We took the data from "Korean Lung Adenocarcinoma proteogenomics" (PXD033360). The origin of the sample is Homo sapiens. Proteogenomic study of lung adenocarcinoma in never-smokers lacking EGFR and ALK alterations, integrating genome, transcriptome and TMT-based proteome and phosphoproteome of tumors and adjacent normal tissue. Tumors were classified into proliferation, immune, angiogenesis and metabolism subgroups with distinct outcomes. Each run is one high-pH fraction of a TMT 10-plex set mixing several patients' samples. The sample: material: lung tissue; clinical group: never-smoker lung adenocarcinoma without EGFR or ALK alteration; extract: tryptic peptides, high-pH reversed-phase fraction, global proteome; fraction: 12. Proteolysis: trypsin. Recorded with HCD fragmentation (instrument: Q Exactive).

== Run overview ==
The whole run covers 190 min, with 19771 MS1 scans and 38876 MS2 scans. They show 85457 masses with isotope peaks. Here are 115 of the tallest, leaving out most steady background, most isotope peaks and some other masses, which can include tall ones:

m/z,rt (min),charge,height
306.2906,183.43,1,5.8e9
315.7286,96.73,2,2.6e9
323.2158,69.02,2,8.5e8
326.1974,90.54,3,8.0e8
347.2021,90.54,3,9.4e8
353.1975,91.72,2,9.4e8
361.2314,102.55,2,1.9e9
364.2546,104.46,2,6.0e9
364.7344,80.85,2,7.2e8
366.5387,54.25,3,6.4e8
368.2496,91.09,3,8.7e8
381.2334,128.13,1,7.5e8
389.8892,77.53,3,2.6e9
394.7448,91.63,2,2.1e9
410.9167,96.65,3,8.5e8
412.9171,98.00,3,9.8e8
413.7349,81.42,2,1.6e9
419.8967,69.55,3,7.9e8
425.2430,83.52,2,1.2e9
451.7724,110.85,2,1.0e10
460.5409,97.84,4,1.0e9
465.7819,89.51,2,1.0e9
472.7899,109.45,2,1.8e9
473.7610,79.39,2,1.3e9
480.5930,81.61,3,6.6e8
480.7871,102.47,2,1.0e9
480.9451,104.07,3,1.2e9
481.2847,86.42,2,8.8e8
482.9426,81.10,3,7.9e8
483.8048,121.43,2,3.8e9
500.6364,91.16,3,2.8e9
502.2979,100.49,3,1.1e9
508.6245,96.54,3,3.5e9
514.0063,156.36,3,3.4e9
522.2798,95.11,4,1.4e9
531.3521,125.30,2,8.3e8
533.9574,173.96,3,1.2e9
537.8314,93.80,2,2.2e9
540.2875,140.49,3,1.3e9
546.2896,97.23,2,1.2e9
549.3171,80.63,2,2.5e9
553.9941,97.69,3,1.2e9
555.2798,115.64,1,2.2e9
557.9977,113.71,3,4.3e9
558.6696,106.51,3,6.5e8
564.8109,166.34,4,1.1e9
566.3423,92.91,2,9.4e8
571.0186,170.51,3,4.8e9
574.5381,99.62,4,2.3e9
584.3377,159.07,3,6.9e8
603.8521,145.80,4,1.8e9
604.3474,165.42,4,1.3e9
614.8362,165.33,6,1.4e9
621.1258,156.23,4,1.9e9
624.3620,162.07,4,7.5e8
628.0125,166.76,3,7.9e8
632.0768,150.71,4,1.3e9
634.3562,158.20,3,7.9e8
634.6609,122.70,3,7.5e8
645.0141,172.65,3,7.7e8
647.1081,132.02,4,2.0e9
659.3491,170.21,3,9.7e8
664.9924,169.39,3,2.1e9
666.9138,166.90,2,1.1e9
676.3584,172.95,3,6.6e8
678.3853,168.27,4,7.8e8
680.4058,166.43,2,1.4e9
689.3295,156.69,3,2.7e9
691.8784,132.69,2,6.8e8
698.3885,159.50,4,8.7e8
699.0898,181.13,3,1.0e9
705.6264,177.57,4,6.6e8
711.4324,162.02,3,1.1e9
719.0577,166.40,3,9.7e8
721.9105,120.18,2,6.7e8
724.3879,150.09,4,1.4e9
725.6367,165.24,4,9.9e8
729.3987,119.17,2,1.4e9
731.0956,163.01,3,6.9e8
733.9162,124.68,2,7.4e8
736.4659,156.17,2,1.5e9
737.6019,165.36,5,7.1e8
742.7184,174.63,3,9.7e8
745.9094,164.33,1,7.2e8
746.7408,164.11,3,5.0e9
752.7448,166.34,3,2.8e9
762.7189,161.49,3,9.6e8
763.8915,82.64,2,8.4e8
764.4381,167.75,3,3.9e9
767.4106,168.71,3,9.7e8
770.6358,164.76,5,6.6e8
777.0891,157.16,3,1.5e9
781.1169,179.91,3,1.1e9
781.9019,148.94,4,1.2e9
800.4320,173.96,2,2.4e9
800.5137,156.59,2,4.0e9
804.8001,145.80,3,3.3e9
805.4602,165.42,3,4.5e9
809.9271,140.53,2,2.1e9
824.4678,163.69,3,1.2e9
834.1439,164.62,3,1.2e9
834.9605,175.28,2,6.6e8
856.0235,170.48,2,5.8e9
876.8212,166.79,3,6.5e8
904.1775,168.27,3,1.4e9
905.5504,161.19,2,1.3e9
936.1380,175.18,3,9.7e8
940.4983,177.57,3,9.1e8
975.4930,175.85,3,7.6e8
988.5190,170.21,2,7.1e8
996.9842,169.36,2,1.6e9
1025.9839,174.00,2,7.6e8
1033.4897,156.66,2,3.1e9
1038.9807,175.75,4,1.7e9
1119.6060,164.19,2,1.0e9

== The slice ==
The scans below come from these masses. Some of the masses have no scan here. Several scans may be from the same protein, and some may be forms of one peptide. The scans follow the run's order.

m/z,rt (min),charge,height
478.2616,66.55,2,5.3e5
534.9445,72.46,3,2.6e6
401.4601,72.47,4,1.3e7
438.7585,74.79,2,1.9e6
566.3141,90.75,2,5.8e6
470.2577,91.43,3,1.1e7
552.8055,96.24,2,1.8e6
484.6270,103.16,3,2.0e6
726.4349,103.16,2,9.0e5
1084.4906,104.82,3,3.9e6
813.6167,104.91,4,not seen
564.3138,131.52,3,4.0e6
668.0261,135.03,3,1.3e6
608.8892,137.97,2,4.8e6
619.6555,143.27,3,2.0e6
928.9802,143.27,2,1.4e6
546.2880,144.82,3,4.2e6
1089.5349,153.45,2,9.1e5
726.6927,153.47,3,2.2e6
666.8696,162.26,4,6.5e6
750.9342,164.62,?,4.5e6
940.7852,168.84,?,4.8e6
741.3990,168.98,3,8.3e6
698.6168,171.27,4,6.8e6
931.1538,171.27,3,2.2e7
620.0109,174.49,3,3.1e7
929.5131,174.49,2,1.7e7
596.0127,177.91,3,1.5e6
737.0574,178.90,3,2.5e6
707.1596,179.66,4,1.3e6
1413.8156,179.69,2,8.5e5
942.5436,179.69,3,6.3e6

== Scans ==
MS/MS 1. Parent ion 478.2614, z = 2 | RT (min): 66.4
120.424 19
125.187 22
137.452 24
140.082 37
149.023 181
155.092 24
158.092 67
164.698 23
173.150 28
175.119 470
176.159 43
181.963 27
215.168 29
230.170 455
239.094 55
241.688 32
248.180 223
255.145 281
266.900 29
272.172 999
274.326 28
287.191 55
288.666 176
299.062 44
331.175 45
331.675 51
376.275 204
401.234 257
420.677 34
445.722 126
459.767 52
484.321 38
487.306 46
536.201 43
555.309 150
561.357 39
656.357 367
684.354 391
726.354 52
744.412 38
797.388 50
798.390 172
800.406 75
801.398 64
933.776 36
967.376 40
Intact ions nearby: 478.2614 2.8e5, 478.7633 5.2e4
Rank 1: [+229.1629]-GGGPGEPR
Reliability: probable
Source protein: Xylosyltransferase 1 (XYLT1, Q86Y38)
Fragment ions:
272.172	y2
175.119	y1
230.170	cleaved tag
684.354	b6
656.357	a6
255.145	y2-NH3
401.234	b3
555.309	b5
158.092	y1-NH3
287.191	b1

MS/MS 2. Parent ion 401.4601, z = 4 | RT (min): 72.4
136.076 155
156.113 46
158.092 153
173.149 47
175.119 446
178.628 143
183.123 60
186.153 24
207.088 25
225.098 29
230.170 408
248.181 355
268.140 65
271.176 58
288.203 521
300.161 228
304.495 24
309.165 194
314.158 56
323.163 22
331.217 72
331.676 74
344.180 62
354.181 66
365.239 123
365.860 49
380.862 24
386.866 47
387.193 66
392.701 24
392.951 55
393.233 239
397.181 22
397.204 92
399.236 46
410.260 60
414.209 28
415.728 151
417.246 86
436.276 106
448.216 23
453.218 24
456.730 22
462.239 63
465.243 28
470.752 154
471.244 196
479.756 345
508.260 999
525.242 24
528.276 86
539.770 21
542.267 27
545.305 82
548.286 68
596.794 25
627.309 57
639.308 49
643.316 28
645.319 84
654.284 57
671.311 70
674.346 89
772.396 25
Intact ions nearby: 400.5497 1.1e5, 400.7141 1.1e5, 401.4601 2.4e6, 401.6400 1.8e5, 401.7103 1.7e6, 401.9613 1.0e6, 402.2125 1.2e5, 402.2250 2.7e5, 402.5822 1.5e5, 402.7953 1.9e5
Rank 1: [+229.1629]-YDHQREQELR
Reliability: secure
Source protein: Calponin-1 (CNN1, P51911)
Fragment ions:
508.260	b2
288.203	y2
175.119	y1
230.170	cleaved tag
479.756	y7 2+
393.233	b1
471.244	y7-NH3 2+
136.076	imm Y
470.752	y7-H2O 2+
158.092	y1-NH3
415.728	y6 2+
365.239	a1
397.204	prec-NH3 4+
674.346	y5
417.246	y3
528.276	y4-NH3
645.319	b3
545.305	y4
548.286	y8 2+
387.193	b4 2+
271.176	y2-NH3
627.309	b3-H2O
314.158	b3-H2O 2+
365.860	y8 3+
399.236	y3-H2O
414.209	internal-QRE
465.243	b5 2+
542.267	internal-QREQ
596.794	y9-H2O 2+
456.730	b5-NH3 2+
323.163	b3 2+
539.770	y8-NH3 2+

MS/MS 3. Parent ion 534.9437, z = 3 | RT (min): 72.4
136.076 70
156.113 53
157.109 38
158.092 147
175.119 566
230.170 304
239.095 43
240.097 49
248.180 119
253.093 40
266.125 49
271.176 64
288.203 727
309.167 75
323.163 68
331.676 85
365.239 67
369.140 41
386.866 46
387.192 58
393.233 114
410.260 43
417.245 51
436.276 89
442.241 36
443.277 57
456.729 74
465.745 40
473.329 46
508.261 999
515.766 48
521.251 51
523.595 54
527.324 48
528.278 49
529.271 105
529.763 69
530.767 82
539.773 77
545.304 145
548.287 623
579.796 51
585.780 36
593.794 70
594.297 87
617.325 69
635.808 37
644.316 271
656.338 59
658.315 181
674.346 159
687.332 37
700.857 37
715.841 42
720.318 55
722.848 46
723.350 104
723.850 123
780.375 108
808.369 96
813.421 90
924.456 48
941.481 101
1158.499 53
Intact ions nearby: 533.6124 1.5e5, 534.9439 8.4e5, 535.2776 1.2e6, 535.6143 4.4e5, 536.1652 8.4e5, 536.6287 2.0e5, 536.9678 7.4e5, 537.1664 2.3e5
The same neutral mass as scan 2, in a different charge state and at about the same time. The peaks in common include scan 2's b3 2+, b4 2+, y1, y2, y3, y4, y5 and y8 2+.
Rank 1: [+229.1629]-YDHQREQELR
Reliability: secure
Source protein: Calponin-1 (CNN1, P51911)
Fragment ions:
508.261	b2
288.203	y2
548.287	y8 2+
175.119	y1
230.170	cleaved tag
658.315	b8 2+
674.346	y5
158.092	y1-NH3
545.304	y4
393.233	b1
529.271	prec-NH3 3+
941.481	y7-NH3
813.421	y6-NH3
594.297	b7 2+ M+1
539.773	y8-NH3 2+
456.729	b5-NH3 2+
136.076	imm Y
593.794	b7 2+
529.763	b6 2+
617.325	a3
323.163	b3 2+
365.239	a1
271.176	y2-NH3
656.338	y5-H2O
387.192	b4 2+
521.251	b6-NH3 2+
417.245	y3
528.278	y4-NH3
266.125	internal-HQ
253.093	internal-DH
157.109	y1-H2O

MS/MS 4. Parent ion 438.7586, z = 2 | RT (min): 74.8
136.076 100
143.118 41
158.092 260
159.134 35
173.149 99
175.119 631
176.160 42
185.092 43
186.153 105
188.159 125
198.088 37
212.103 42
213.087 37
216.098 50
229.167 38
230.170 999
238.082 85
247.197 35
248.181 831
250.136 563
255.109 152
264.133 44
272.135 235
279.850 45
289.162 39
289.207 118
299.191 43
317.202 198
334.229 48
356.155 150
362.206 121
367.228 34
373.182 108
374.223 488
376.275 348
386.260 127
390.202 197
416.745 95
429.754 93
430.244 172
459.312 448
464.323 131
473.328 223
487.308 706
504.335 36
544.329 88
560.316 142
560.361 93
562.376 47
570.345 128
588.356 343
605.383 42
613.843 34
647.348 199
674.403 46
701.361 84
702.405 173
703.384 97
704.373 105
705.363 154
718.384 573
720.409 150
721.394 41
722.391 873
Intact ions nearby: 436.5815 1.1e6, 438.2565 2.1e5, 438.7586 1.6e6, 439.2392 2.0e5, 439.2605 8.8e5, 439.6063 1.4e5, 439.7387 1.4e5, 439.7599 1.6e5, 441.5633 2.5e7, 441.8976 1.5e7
Rank 1: no confident match

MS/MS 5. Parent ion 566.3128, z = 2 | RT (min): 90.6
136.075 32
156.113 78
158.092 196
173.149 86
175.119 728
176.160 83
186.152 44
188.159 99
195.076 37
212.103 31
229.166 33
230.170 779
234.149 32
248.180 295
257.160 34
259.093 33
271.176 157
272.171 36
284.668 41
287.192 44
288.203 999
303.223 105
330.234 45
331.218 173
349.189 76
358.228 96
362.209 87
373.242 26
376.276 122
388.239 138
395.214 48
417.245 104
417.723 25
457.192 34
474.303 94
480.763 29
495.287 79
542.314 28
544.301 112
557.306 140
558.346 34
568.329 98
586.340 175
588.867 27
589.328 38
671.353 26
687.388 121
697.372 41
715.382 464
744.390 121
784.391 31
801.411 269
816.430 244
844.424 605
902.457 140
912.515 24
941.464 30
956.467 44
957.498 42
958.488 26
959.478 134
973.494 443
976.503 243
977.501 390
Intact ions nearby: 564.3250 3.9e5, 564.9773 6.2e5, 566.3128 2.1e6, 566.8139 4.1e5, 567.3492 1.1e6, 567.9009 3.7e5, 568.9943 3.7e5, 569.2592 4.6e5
Rank 1: [+229.1629]-TGPTEEIR
Reliability: secure
Source protein: Napsin-A (NAPSA, O96009)
Fragment ions:
288.203	y2
230.170	cleaved tag
175.119	y1
844.424	b6
715.382	b5
801.411	y7
816.430	a6
158.092	y1-NH3
586.340	b4
331.218	b1
271.176	y2-NH3
557.306	prec-H2O 2+
388.239	b2
744.390	y6
687.388	a5
303.223	a1
417.245	y3
568.329	b4-H2O
697.372	b5-H2O
457.192	internal-PTEE
558.346	a4
259.093	internal-EE

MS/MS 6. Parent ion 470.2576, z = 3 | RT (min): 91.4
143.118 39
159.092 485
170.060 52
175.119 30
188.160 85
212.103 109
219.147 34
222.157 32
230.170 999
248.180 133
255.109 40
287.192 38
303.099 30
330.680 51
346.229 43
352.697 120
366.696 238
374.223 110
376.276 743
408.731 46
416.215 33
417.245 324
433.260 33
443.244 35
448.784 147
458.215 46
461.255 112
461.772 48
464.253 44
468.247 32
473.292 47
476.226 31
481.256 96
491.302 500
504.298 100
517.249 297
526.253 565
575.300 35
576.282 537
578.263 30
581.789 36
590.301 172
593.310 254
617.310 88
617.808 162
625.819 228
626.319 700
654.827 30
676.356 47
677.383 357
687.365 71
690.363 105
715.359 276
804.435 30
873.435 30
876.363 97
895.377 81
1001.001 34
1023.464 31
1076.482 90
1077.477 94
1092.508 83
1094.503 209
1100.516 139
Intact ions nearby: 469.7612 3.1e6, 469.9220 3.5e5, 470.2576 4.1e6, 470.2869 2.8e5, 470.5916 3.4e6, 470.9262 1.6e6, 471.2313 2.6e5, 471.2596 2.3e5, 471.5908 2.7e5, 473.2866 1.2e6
Rank 1: [+229.1629]-GSSDRWDK[+229.1629]
Reliability: secure
Source protein: DnaJ homolog subfamily C member 1 (DNAJC1, Q96KC8)
Fragment ions:
230.170	cleaved tag
376.276	y1
576.282	b4
491.302	y2
159.092	imm W
677.383	y3
417.245	y4 2+
517.249	b7 2+
715.359	b5-NH3
366.696	b5 2+
461.255	b3
374.223	b2
330.680	y3-NH3 2+
473.292	y2-H2O
408.731	y4-NH3 2+
458.215	internal-DRW
464.253	prec-H2O 3+
346.229	a2
287.192	b1
443.244	b3-H2O
433.260	a3

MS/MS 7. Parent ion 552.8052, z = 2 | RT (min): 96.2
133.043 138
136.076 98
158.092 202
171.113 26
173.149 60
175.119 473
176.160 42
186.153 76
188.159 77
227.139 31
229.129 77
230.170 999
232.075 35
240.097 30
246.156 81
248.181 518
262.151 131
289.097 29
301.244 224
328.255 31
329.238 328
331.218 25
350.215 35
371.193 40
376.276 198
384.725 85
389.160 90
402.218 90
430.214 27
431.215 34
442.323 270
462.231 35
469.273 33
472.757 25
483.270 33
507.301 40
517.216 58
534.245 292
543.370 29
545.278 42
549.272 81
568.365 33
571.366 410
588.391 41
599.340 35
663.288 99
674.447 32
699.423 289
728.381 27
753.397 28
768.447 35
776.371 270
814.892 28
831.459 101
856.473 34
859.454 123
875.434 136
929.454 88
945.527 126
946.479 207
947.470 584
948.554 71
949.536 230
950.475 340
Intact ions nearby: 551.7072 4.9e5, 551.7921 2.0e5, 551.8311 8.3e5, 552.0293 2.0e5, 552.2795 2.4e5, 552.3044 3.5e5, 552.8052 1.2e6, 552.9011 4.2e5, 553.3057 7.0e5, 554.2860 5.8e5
Rank 1: [+229.1629]-VLEQC[+57.0215]AR
Reliability: secure
Source protein: Unconventional myosin-XIX (MYO19, Q96H55)
Fragment ions:
230.170	cleaved tag
175.119	y1
571.366	b3
329.238	b1
534.245	y4
699.423	b4
776.371	y6
442.323	b2
301.244	a1
158.092	y1-NH3
133.043	imm C(cam)
859.454	b5
831.459	a5
663.288	y5
389.160	y3-NH3
246.156	y2
229.129	y2-NH3
517.216	y4-NH3
371.193	internal-LEQ
543.370	a3

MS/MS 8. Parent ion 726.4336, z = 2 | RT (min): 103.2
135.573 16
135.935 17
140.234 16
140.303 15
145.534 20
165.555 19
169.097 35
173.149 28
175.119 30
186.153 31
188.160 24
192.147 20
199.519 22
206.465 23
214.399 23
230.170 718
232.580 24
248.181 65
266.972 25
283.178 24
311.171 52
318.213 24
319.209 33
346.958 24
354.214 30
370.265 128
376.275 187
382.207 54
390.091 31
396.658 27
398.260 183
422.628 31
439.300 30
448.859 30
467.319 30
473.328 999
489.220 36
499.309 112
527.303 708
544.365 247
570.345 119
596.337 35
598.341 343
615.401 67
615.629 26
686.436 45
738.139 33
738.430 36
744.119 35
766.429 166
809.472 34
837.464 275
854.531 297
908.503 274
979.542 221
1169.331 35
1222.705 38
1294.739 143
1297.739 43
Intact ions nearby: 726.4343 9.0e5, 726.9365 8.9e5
Rank 1: [+229.1629]-PAEAPAAAAPK[+229.1629]
Reliability: secure
Source protein: Dihydrolipoyllysine-residue succinyltransferase component of 2-oxoglutarate dehydrogenase complex, mitochondrial (DLST, P36957)
Fragment ions:
473.328	y2
230.170	cleaved tag
527.303	b3
598.341	b4
854.531	y7
837.464	b7
908.503	b8
544.365	y3
979.542	b9
376.275	y1
398.260	b2
766.429	b6
370.265	a2
570.345	a4
499.309	a3
615.401	y4
382.207	internal-PAAAA
311.171	internal-APAA
686.436	y5
738.430	a6
169.097	internal-AP
809.472	a7

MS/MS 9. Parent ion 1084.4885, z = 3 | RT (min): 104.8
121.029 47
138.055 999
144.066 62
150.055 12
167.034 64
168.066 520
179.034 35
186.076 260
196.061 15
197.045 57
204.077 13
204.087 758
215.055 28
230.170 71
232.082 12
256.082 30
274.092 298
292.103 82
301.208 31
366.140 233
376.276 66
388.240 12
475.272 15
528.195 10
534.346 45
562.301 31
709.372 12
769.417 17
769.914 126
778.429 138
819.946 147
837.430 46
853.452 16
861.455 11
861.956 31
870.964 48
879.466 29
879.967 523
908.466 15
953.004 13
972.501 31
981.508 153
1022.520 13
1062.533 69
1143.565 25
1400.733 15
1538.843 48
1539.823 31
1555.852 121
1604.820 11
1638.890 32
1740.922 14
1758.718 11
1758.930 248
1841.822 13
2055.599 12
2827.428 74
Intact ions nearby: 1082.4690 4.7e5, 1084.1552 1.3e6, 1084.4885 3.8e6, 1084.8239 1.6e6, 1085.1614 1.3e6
Rank 1: [+229.1629]-ASSSFQAN[+1694.6027]GTK[+229.1629] as its M+1 isotope
Reliability: probable
Source protein: Napsin-A (NAPSA, O96009)
Fragment ions:
138.055	HexNAc fragment oxonium
204.087	HexNAc oxonium
879.967	Y1 2+
168.066	HexNAc-2H2O oxonium
274.092	NeuAc-H2O oxonium
186.076	HexNAc-H2O oxonium
1758.930	Y1
366.140	HexHexNAc oxonium
981.508	Y2 2+
778.429	Y0 2+
1555.852	Y0
292.103	NeuAc oxonium
230.170	cleaved tag
1062.533	Y3 2+
376.276	y1
144.066	HexNAc fragment oxonium
837.430	b6
534.346	y3
301.208	b1
562.301	b4
1143.565	Y4 2+
475.272	b3
908.466	b7
953.004	Y1+Fuc 2+
1022.520	b8
388.240	b2
709.372	b5
528.195	Hex2HexNAc oxonium

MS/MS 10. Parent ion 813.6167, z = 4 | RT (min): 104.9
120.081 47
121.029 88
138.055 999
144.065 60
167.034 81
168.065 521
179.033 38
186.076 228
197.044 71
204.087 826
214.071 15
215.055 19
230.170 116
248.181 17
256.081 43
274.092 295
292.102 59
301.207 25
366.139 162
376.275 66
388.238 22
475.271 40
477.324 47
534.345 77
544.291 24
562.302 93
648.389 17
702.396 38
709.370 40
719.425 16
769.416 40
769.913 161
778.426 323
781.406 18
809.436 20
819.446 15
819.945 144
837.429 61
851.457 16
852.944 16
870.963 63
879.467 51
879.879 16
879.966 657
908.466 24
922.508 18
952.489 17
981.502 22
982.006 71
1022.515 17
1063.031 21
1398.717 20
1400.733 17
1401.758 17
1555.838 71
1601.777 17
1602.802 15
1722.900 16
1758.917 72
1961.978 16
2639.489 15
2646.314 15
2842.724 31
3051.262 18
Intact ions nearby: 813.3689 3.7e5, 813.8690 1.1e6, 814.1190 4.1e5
Rank 1: [+229.1629]-ASSSFQANGTK[+229.1629] carrying about 1696 Da of N-glycan of unsettled composition
Reliability: probable
Source protein: Napsin-A (NAPSA, O96009)
Fragment ions:
138.055	HexNAc fragment oxonium
204.087	HexNAc oxonium
879.966	Y1 2+
168.065	HexNAc-2H2O oxonium
778.426	Y0 2+
186.076	HexNAc-H2O oxonium
366.139	HexHexNAc oxonium
230.170	cleaved tag
562.302	b4
534.345	y3
1758.917	Y1
1555.838	Y0
376.275	y1
837.429	b6
144.065	HexNAc fragment oxonium
477.324	y2
120.081	imm F
709.370	b5
475.271	b3
702.396	y5-NH3
301.207	b1
908.466	b7
544.291	b4-H2O
388.238	b2
981.502	Y2 2+
809.436	a6
1022.515	b8
648.389	y4
719.425	y5

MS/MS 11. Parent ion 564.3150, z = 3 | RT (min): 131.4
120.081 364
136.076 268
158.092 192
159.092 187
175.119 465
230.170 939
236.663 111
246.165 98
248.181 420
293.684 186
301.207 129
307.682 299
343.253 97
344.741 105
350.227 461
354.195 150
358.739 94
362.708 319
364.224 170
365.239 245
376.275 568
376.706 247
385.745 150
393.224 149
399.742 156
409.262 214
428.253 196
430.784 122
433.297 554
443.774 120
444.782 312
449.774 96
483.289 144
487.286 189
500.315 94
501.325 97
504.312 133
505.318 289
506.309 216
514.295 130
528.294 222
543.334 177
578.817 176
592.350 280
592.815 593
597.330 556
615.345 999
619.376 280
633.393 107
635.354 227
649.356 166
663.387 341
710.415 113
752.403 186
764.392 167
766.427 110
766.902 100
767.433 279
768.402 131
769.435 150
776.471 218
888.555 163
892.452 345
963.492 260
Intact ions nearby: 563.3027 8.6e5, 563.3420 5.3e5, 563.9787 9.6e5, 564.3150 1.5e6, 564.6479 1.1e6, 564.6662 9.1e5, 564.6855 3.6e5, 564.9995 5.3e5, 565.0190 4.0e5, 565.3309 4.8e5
Rank 1: [+229.1629]-AWQHYLASEK[+229.1629]
Reliability: secure
Source protein: WD repeat- and FYVE domain-containing protein 4 (WDFY4, Q6ZS81)
Fragment ions:
615.345	b3
230.170	cleaved tag
376.275	y1
597.330	b3-H2O
663.387	y4
505.318	y2
592.350	y3
136.076	imm Y
376.706	b4 2+
776.471	y5
487.286	b2
159.092	imm W
752.403	b4
301.207	b1

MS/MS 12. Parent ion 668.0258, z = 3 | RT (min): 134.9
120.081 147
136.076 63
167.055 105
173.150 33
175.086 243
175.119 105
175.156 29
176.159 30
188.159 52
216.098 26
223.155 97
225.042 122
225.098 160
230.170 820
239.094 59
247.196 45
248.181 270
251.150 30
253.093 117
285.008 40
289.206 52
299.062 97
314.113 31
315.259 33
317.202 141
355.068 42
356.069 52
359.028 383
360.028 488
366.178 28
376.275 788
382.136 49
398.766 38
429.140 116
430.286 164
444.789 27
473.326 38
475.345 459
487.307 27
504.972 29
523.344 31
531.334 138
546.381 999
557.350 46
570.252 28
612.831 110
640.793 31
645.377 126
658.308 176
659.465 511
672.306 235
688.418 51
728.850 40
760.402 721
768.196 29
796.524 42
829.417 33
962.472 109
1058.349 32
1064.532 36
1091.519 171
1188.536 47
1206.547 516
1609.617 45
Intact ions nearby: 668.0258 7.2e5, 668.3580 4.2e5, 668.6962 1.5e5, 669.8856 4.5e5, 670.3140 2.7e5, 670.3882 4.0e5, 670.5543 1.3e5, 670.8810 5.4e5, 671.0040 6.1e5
Rank 1: [+229.1629]-SLTNDW[+15.9949]EDHLAVK[+229.1629]
Reliability: probable
Source protein: Heat shock protein HSP 90-alpha (HSP90AA1, P07900) (or a close relative)
Fragment ions:
546.381	y3
230.170	cleaved tag
376.275	y1
760.402	b5
1206.547	b8
659.465	y4
475.345	y2
672.306	b9 2+
1091.519	b7
430.286	b2
225.098	internal-DH-CO
317.202	b1
531.334	b3
645.377	b4
253.093	internal-DH
612.831	y8-H2O 2+
962.472	b6
223.155	internal-HL-CO
289.206	a1
382.136	internal-EDH
1188.536	b8-H2O
796.524	y5
728.850	b10 2+
398.766	y5 2+
251.150	internal-HL
366.178	internal-DHL
216.098	internal-TN

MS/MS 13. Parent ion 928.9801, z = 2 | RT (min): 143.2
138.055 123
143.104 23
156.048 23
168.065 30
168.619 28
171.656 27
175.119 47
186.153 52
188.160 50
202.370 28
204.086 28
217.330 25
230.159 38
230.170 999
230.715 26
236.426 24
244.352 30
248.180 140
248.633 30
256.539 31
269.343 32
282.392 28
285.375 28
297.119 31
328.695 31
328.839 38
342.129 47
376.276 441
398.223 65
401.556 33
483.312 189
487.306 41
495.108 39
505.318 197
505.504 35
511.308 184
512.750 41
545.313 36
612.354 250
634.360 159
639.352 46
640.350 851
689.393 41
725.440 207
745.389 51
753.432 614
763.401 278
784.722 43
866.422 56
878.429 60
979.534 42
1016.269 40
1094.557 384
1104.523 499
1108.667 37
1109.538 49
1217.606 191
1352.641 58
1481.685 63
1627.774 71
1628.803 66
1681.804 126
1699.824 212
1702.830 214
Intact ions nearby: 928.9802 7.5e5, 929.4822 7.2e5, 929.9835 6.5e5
Rank 1: [+229.1629]-E[-18.0106]GLELPEDEEEK[+229.1629]
Reliability: probable
Source protein: Heat shock protein HSP 90-alpha (HSP90AA1, P07900) (or a close relative)
Fragment ions:
230.170	cleaved tag
640.350	b4
753.432	b5
1104.523	y7
376.276	y1
1094.557	b8
763.401	y4
612.354	a4
725.440	a5
505.318	y2
1217.606	y8
483.312	a3
511.308	b3
634.360	y3
398.223	b2
1481.685	b11
878.429	y5
1352.641	b10
745.389	y4-H2O
342.129	internal-PED
979.534	b7
487.306	y2-H2O

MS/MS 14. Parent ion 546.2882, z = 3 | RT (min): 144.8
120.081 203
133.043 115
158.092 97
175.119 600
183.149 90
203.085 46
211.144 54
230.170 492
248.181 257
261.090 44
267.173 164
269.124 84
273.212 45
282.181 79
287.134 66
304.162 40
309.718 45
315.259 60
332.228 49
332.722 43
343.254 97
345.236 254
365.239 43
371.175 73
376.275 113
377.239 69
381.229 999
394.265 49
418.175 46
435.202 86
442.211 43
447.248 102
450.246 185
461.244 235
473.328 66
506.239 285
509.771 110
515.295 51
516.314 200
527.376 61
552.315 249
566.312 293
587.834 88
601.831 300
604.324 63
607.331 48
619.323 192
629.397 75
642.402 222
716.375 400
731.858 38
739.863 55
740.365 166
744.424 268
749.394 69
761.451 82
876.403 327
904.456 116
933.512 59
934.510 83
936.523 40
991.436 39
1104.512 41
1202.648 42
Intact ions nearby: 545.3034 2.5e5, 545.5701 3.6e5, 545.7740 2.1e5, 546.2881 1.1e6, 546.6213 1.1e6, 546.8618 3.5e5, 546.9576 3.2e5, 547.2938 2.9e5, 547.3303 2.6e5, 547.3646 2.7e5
Rank 1: [+229.1629]-FRLDC[+57.0215]PLAMER
Reliability: secure
Source protein: Vacuolar protein sorting-associated protein 28 homolog (VPS28, Q9UK41)
Fragment ions:
381.229	b4 2+
175.119	y1
230.170	cleaved tag
716.375	y6
876.403	y7
601.831	b8 2+
566.312	b7 2+
506.239	y4
744.424	b4-NH3
461.244	b5 2+
120.081	imm F
516.314	b2-NH3
619.323	y5
267.173	b2 2+
904.456	b5-NH3
133.043	imm C(cam)
509.771	b6 2+
158.092	y1-NH3
183.149	internal-PL-CO
435.202	y3
761.451	b4
282.181	internal-PLA
629.397	b3-NH3
371.175	internal-C[+57.0215]PL
377.239	b1
287.134	y2-NH3
211.144	internal-PL
418.175	y3-NH3
203.085	internal-AM
261.090	internal-ME
442.211	internal-C[+57.0215]PLA
1202.648	b8
1104.512	y9
304.162	y2
991.436	y8

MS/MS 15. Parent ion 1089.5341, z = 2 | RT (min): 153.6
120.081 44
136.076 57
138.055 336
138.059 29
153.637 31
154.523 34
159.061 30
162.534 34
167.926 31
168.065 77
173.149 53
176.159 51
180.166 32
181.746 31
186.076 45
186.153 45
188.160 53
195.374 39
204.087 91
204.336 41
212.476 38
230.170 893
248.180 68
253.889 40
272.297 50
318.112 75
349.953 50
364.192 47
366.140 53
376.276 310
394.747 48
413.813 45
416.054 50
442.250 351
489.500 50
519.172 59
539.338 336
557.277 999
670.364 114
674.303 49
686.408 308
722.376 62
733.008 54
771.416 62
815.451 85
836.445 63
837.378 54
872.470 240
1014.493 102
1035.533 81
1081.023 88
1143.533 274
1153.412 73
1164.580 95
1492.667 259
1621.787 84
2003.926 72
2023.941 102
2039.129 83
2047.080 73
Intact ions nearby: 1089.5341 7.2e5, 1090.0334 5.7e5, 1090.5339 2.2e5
Rank 1: [+229.1629]-PDDITNEEYGEFYK[+229.1629]
Reliability: secure
Source protein: Heat shock protein HSP 90-alpha (HSP90AA1, P07900)
Fragment ions:
557.277	b3
230.170	cleaved tag
442.250	b2
539.338	y2
376.276	y1
686.408	y3
1143.533	b8
1492.667	b11
872.470	y5
670.364	b4
1014.493	b7
1164.580	y7
1081.023	prec-NH3 2+
815.451	y4
1621.787	y11
1035.533	y6
771.416	b5
136.076	imm Y
120.081	imm F

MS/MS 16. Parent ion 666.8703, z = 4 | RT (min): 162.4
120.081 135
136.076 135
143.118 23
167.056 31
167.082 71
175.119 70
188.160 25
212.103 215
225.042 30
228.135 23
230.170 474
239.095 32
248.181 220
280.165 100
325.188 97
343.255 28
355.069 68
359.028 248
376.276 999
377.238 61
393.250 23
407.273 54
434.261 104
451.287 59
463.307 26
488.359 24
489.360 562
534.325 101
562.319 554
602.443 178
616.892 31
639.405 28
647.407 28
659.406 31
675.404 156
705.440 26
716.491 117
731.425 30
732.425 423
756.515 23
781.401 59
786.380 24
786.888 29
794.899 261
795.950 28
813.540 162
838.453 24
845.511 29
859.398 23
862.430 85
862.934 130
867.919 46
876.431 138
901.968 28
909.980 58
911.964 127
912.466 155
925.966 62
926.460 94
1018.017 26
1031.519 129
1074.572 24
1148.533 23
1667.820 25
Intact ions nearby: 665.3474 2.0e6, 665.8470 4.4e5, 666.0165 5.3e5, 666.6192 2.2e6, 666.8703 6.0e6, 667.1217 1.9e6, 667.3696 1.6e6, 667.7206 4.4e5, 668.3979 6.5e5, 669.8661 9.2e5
Rank 1: [+229.1629]-FGQLGLNDENDRYVPNLLK[+229.1629] as its M+1 isotope
Reliability: secure
Source protein: Probable E3 ubiquitin-protein ligase HERC4 (HERC4, Q5GLZ8)
Fragment ions:
376.276	y1
489.360	y2
562.319	b3
230.170	cleaved tag
732.425	b5
794.899	b12 2+
212.103	internal-PN
602.443	y3
813.540	y5
675.404	b4
876.431	b13 2+
136.076	imm Y
120.081	imm F
1031.519	b16 2+
716.491	y4
434.261	b2
534.325	a3
325.188	internal-PNL
926.460	b14 2+ M+1
925.966	b14 2+
377.238	b1
909.980	y13 2+
407.273	y5 2+
867.919	b13-NH3 2+
786.888	b12-NH3 2+ M+1
845.511	b6
647.407	a4
1074.572	b8
786.380	b12-NH3 2+
228.135	internal-LN

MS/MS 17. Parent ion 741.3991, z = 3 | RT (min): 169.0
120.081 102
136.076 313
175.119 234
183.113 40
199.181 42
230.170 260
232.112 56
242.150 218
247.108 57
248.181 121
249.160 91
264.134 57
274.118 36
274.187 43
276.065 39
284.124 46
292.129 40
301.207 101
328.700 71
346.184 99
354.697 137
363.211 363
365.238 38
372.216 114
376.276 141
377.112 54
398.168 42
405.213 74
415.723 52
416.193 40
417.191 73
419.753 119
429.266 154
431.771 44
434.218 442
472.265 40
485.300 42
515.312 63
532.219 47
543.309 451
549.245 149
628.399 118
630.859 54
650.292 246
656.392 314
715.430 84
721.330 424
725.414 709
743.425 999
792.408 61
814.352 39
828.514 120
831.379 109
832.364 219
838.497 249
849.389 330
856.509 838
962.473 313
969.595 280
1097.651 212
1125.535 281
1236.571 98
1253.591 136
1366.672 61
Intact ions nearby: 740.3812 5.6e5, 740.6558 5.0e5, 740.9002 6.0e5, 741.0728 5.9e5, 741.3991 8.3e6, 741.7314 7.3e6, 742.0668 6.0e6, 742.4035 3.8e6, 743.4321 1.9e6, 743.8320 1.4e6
Rank 1: [+229.1629]-AQNLSIIQYLQATDC[+57.0215]VR
Reliability: secure
Source protein: WD repeat- and FYVE domain-containing protein 4 (WDFY4, Q6ZS81)
Fragment ions:
743.425	b5
856.509	b6
725.414	b5-H2O
543.309	b3
434.218	y3
721.330	y6
849.389	y7
656.392	b4
136.076	imm Y
962.473	y8
1125.535	y9
969.595	b7
230.170	cleaved tag
838.497	b6-H2O
650.292	y5
175.119	y1
832.364	y7-NH3
242.150	internal-IQ
1097.651	b8
429.266	b2
549.245	y4
1253.591	y10
828.514	a6
628.399	a4
831.379	y7-H2O
301.207	b1
1236.571	y10-NH3
715.430	a5
405.213	internal-IQY
417.191	y3-NH3
515.312	a3
1366.672	y11
264.134	internal-QY-CO
377.112	internal-TDC[+57.0215]
532.219	y4-NH3
274.187	y2
292.129	internal-QY
416.193	y7-H2O 2+
276.065	internal-DC[+57.0215]

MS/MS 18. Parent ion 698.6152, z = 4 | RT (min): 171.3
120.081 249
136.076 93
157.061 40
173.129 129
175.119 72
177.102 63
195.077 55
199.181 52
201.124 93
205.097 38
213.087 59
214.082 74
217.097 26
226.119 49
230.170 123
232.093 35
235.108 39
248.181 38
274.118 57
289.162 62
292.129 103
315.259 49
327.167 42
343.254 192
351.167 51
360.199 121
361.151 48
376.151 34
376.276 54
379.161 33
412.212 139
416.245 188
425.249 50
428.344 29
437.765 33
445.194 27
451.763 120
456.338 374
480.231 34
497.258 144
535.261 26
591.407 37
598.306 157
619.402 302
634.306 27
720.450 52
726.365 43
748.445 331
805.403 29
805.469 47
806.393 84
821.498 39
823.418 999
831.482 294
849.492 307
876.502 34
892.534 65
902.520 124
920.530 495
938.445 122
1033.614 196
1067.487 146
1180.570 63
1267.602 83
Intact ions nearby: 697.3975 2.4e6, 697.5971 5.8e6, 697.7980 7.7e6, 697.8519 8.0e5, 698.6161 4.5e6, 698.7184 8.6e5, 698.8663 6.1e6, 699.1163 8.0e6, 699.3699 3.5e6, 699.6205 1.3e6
Rank 1: [+229.1629]-LLYETALLSSGFSLEDPQTHANR
Reliability: secure
Source protein: Heat shock protein HSP 90-alpha (HSP90AA1, P07900)
Fragment ions:
823.418	y7
920.530	b6
456.338	b2
748.445	b4
849.492	b5
619.402	b3
831.482	b5-H2O
120.081	imm F
1033.614	b7
343.254	b1
598.306	y5
1067.487	y9
497.258	y4
412.212	y7 2+
173.129	internal-LS-CO
902.520	b6-H2O
230.170	cleaved tag
938.445	y8
360.199	y3
292.129	internal-SGF
201.124	internal-LS
136.076	imm Y
806.393	y7-NH3
1267.602	y11
214.082	internal-SSG-H2O
175.119	y1
892.534	a6
1180.570	y10
177.102	internal-GF-CO
289.162	y2
213.087	internal-DP
274.118	internal-SGF-H2O
720.450	a4
315.259	a1
226.119	internal-PQ
726.365	y6
327.167	internal-PQT
235.108	internal-FS
821.498	a5
205.097	internal-GF
591.407	a3
232.093	internal-SSG
480.231	y4-NH3
379.161	internal-SSGF
805.403	y7-H2O
428.344	a2
445.194	internal-SLED
634.306	y11 2+
535.261	internal-PQTHA
217.097	internal-FS-H2O

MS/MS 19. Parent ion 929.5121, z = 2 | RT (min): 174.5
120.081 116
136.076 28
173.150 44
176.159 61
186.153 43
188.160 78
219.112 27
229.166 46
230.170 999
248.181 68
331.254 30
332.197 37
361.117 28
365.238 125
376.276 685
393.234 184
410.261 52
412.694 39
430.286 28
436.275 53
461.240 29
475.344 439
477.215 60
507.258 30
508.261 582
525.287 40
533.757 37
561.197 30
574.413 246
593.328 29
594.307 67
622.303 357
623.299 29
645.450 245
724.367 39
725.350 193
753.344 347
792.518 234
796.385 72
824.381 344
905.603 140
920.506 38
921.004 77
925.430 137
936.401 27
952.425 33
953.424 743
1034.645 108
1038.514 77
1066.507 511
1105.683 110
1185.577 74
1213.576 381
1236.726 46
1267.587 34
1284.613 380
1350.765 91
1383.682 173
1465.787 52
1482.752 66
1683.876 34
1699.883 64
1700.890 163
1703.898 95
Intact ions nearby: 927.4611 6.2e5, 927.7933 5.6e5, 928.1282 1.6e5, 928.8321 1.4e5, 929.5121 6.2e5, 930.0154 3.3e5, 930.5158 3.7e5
Rank 1: [+229.1629]-YDNMAELFAVVK[+229.1629]
Reliability: secure
Source protein: Vacuolar protein sorting-associated protein 28 homolog (VPS28, Q9UK41)
Fragment ions:
230.170	cleaved tag
953.424	b6
376.276	y1
508.261	b2
1066.507	b7
475.344	y2
1213.576	b8
1284.613	b9
622.303	b3
753.344	b4
824.381	b5
574.413	y3
645.450	y4
792.518	y5
725.350	a4
393.234	b1
1383.682	b10
905.603	y6
925.430	a6
365.238	a1
120.081	imm F
1105.683	y8
1034.645	y7
1350.765	y10
1038.514	a7
921.004	prec-NH3 2+
1185.577	a8
796.385	a5
594.307	a3
1482.752	b11
1465.787	y11
1236.726	y9
920.506	prec-H2O 2+
332.197	internal-LFA
1267.587	b9-NH3
461.240	internal-AELF
361.117	internal-DNM
136.076	imm Y
219.112	internal-FA
936.401	b6-NH3

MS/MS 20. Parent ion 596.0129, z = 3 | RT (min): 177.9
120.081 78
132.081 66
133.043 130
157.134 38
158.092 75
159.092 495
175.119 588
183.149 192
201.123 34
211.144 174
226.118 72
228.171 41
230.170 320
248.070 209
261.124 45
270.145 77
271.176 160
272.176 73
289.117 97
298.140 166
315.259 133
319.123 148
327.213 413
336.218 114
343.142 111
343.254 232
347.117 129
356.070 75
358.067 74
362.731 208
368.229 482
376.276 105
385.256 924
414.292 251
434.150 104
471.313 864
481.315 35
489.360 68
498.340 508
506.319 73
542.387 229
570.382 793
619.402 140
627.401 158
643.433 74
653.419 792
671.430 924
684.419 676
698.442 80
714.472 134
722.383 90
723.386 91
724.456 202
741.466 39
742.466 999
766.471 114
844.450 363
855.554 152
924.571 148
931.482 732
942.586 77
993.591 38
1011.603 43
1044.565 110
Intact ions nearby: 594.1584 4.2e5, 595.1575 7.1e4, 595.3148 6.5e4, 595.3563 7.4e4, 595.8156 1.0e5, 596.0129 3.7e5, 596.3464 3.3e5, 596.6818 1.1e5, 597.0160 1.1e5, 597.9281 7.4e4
Rank 1: [+229.1629]-LAGVTALSC[+57.0215]WLPLR
Reliability: secure
Source protein: Acyl-protein thioesterase 1 (LYPLA1, O75608)
Fragment ions:
742.466	b6
385.256	y3
671.430	b5
471.313	b3
570.382	b4
653.419	b5-H2O
931.482	y7
684.419	y5
175.119	y1
498.340	y4
159.092	imm W
368.229	y3-NH3
844.450	y6
230.170	cleaved tag
414.292	b2
343.254	b1
542.387	a4
248.070	internal-SC[+57.0215]
724.456	b6-H2O
183.149	internal-LP-CO
211.144	internal-LP
271.176	y2-NH3
855.554	b7
319.123	internal-C[+57.0215]W-CO
924.571	b8-H2O
714.472	a6
315.259	a1
133.043	imm C(cam)
347.117	internal-C[+57.0215]W
1044.565	y8
434.150	internal-SC[+57.0215]W
942.586	b8
158.092	y1-NH3
643.433	a5
481.315	y4-NH3
201.123	internal-VT

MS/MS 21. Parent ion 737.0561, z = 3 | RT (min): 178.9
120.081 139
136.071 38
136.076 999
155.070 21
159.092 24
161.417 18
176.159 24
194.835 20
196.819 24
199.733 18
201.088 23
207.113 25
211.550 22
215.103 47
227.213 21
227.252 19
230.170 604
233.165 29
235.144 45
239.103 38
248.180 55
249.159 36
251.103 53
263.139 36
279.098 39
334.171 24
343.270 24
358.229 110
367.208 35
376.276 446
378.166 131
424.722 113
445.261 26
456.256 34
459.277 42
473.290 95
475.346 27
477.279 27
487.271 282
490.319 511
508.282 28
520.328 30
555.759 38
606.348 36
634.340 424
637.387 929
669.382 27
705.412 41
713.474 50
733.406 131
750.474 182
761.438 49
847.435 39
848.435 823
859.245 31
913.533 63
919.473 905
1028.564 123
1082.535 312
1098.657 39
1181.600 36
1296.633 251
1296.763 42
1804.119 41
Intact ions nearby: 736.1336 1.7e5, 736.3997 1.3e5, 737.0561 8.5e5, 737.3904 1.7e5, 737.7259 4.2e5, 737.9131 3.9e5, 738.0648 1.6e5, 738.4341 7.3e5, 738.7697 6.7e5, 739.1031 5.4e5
Rank 1: [+229.1629]-QEFVDAYVDYIFNK[+229.1629]
Reliability: secure
Source protein: Probable E3 ubiquitin-protein ligase HERC4 (HERC4, Q5GLZ8)
Fragment ions:
136.076	imm Y
637.387	y3
919.473	b6
848.435	b5
230.170	cleaved tag
490.319	y2
376.276	y1
634.340	b3
1082.535	b7
487.271	b2
1296.633	b9
750.474	y4
120.081	imm F
378.166	internal-YVD
733.406	b4
1028.564	y6
358.229	b1
473.290	y2-NH3
913.533	y5
251.103	internal-DY-CO
215.103	internal-VD
235.144	internal-YV-CO
459.277	a2
705.412	a4
279.098	internal-DY
606.348	a3
1181.600	b8
263.139	internal-YV

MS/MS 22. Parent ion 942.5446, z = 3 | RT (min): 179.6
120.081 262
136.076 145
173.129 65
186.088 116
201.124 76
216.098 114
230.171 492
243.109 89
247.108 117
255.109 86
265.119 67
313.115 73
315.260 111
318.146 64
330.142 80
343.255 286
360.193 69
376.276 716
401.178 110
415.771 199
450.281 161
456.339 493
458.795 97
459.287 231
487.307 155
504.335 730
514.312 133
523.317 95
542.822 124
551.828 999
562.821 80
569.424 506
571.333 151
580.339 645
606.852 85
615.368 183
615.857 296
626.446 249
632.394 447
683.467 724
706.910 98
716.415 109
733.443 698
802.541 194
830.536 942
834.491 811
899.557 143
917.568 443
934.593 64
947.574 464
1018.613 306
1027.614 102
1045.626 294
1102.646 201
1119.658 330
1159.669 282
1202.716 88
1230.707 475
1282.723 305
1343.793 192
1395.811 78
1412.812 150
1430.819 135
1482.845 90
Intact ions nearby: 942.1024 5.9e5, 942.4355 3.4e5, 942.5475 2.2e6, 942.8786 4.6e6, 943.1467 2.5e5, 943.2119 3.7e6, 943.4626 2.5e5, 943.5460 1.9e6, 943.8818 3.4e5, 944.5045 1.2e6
Rank 1: [+229.1629]-IILGGFSQGGALSLYTALTTQQK[+229.1629]
Reliability: secure
Source protein: Acyl-protein thioesterase 1 (LYPLA1, O75608)
Fragment ions:
830.536	b6
834.491	y5
504.335	y2
683.467	b5
376.276	y1
733.443	y4
569.424	b3
456.339	b2
230.171	cleaved tag
1230.707	b11
947.574	y6
632.394	y3
917.568	b7
1119.658	y8
1018.613	y7
1282.723	y9
1045.626	b8
343.255	b1
1159.669	b10
120.081	imm F
626.446	b4
1102.646	b9
802.541	a6
1343.793	b12
615.368	y3-NH3
487.307	y2-NH3
1412.812	b13-H2O
136.076	imm Y
899.557	b7-H2O
1430.819	b13
247.108	internal-YT-H2O
186.088	internal-QG
216.098	internal-SQ
315.260	a1
716.415	y4-NH3
1027.614	b8-H2O
1482.845	y11
243.109	internal-QGG
1202.716	a11
330.142	internal-SQGG
1395.811	y10
201.124	internal-LS
265.119	internal-YT
173.129	internal-LS-CO

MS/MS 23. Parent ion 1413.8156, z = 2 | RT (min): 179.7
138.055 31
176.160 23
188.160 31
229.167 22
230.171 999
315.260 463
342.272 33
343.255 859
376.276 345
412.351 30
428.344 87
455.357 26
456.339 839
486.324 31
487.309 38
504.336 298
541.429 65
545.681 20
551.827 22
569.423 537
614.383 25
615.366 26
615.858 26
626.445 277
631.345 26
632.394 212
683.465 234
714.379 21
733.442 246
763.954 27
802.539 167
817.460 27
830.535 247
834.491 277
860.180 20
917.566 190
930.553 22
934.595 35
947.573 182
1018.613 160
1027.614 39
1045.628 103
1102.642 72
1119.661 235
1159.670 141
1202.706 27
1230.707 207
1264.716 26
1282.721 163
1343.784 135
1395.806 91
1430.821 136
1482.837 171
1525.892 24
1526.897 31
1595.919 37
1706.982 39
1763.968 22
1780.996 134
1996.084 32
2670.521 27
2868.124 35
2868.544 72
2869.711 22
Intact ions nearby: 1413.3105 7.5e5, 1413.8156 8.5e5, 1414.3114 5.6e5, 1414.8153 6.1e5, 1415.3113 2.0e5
Rank 1: [+229.1629]-IILGGFSQGGALSLYTALTTQQK[+229.1629] as its M+1 isotope
Reliability: secure
Source protein: Acyl-protein thioesterase 1 (LYPLA1, O75608)
Fragment ions:
230.171	cleaved tag
343.255	b1
456.339	b2
569.423	b3
315.260	a1
376.276	y1
504.336	y2
626.445	b4
834.491	y5
830.535	b6
733.442	y4
1119.661	y8
683.465	b5
632.394	y3
1230.707	b11
917.566	b7
947.573	y6
1482.837	y11
802.539	a6
1282.721	y9
1018.613	y7
1159.670	b10
1430.821	b13
1343.784	b12
1780.996	y15
1045.628	b8
1395.806	y10
428.344	a2
1102.642	b9
541.429	a3
1706.982	b15
1027.614	b8-H2O
487.309	y2-NH3
1595.919	y12
1996.084	y17
1526.897	b14-H2O M+1
486.324	y2-H2O
1202.706	a11
817.460	y5-NH3
615.366	y3-NH3
1264.716	y9-H2O
614.383	y3-H2O
1525.892	b14-H2O
930.553	y6-NH3
1763.968	y15-NH3

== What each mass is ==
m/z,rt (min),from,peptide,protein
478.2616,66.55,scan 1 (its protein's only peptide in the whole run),[+229.1629]-GGGPGEPR,XYLT1 (rests on one peptide)
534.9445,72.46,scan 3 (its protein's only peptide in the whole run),[+229.1629]-YDHQREQELR,CNN1 (rests on one peptide)
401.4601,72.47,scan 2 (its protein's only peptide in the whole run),[+229.1629]-YDHQREQELR,CNN1 (rests on one peptide)
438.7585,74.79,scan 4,not assigned,-
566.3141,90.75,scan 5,[+229.1629]-TGPTEEIR,NAPSA
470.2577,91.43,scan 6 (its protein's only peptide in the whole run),[+229.1629]-GSSDRWDK[+229.1629],DNAJC1 (rests on one peptide)
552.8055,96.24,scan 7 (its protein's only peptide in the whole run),[+229.1629]-VLEQC[+57.0215]AR,MYO19 (rests on one peptide)
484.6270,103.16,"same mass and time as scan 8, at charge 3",[+229.1629]-PAEAPAAAAPK[+229.1629],DLST
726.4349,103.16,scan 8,[+229.1629]-PAEAPAAAAPK[+229.1629],DLST
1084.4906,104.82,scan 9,[+229.1629]-ASSSFQAN[+1694.6027]GTK[+229.1629] as its M+1 isotope,NAPSA
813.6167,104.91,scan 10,"[+229.1629]-ASSSFQANGTK[+229.1629], glycosylated (about 1696 Da of glycan, composition uncertain)",NAPSA
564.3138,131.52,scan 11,[+229.1629]-AWQHYLASEK[+229.1629],WDFY4
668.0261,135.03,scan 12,[+229.1629]-SLTNDW[+15.9949]EDHLAVK[+229.1629],HSP90AA1 (or a close relative)
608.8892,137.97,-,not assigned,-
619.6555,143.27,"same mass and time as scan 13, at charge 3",[+229.1629]-E[-18.0106]GLELPEDEEEK[+229.1629],HSP90AA1 (or a close relative)
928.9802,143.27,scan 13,[+229.1629]-E[-18.0106]GLELPEDEEEK[+229.1629],HSP90AA1 (or a close relative)
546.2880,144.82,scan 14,[+229.1629]-FRLDC[+57.0215]PLAMER,VPS28
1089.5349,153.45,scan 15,[+229.1629]-PDDITNEEYGEFYK[+229.1629],HSP90AA1
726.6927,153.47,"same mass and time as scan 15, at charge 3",[+229.1629]-PDDITNEEYGEFYK[+229.1629],HSP90AA1
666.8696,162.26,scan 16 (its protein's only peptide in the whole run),[+229.1629]-FGQLGLNDENDRYVPNLLK[+229.1629] as its M+1 isotope,HERC4 (rests on one peptide)
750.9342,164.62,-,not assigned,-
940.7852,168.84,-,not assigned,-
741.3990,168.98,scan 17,[+229.1629]-AQNLSIIQYLQATDC[+57.0215]VR,WDFY4
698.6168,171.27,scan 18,[+229.1629]-LLYETALLSSGFSLEDPQTHANR,HSP90AA1
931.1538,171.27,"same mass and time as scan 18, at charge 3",[+229.1629]-LLYETALLSSGFSLEDPQTHANR,HSP90AA1
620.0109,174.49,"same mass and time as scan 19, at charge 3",[+229.1629]-YDNMAELFAVVK[+229.1629],VPS28
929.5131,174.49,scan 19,[+229.1629]-YDNMAELFAVVK[+229.1629],VPS28
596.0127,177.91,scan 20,[+229.1629]-LAGVTALSC[+57.0215]WLPLR,LYPLA1
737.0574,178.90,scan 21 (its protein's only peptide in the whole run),[+229.1629]-QEFVDAYVDYIFNK[+229.1629],HERC4 (rests on one peptide)
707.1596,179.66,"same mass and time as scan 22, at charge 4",[+229.1629]-IILGGFSQGGALSLYTALTTQQK[+229.1629],LYPLA1
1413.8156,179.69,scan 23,[+229.1629]-IILGGFSQGGALSLYTALTTQQK[+229.1629] as its M+1 isotope,LYPLA1
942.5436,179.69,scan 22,[+229.1629]-IILGGFSQGGALSLYTALTTQQK[+229.1629],LYPLA1

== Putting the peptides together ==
- Scans 5, 9 and 10: 2 peptides of Napsin-A (NAPSA, O96009). These scans cover residues 126-136 and 290-297 of its 420 residues.
- Scans 11 and 17: 2 peptides of WD repeat- and FYVE domain-containing protein 4 (WDFY4, Q6ZS81). These scans cover residues 250-266 and 2170-2179 of its 3184 residues.
- Scans 12, 13, 15 and 18: 4 peptides of Heat shock protein HSP 90-alpha (HSP90AA1, P07900). These scans cover residues 301-327, 547-558 and 665-687 of its 732 residues. 2 of the peptides could also come from a close relative.
- Scans 14 and 19: 2 peptides of Vacuolar protein sorting-associated protein 28 homolog (VPS28, Q9UK41). These scans cover residues 36-47 and 99-109 of its 221 residues.
- Scans 16 and 21: 2 peptides of Probable E3 ubiquitin-protein ligase HERC4 (HERC4, Q5GLZ8). These scans cover residues 219-237 and 894-907 of its 1057 residues.
- Scans 20, 22 and 23: 2 peptides of Acyl-protein thioesterase 1 (LYPLA1, O75608). These scans cover residues 113-149 of its 230 residues.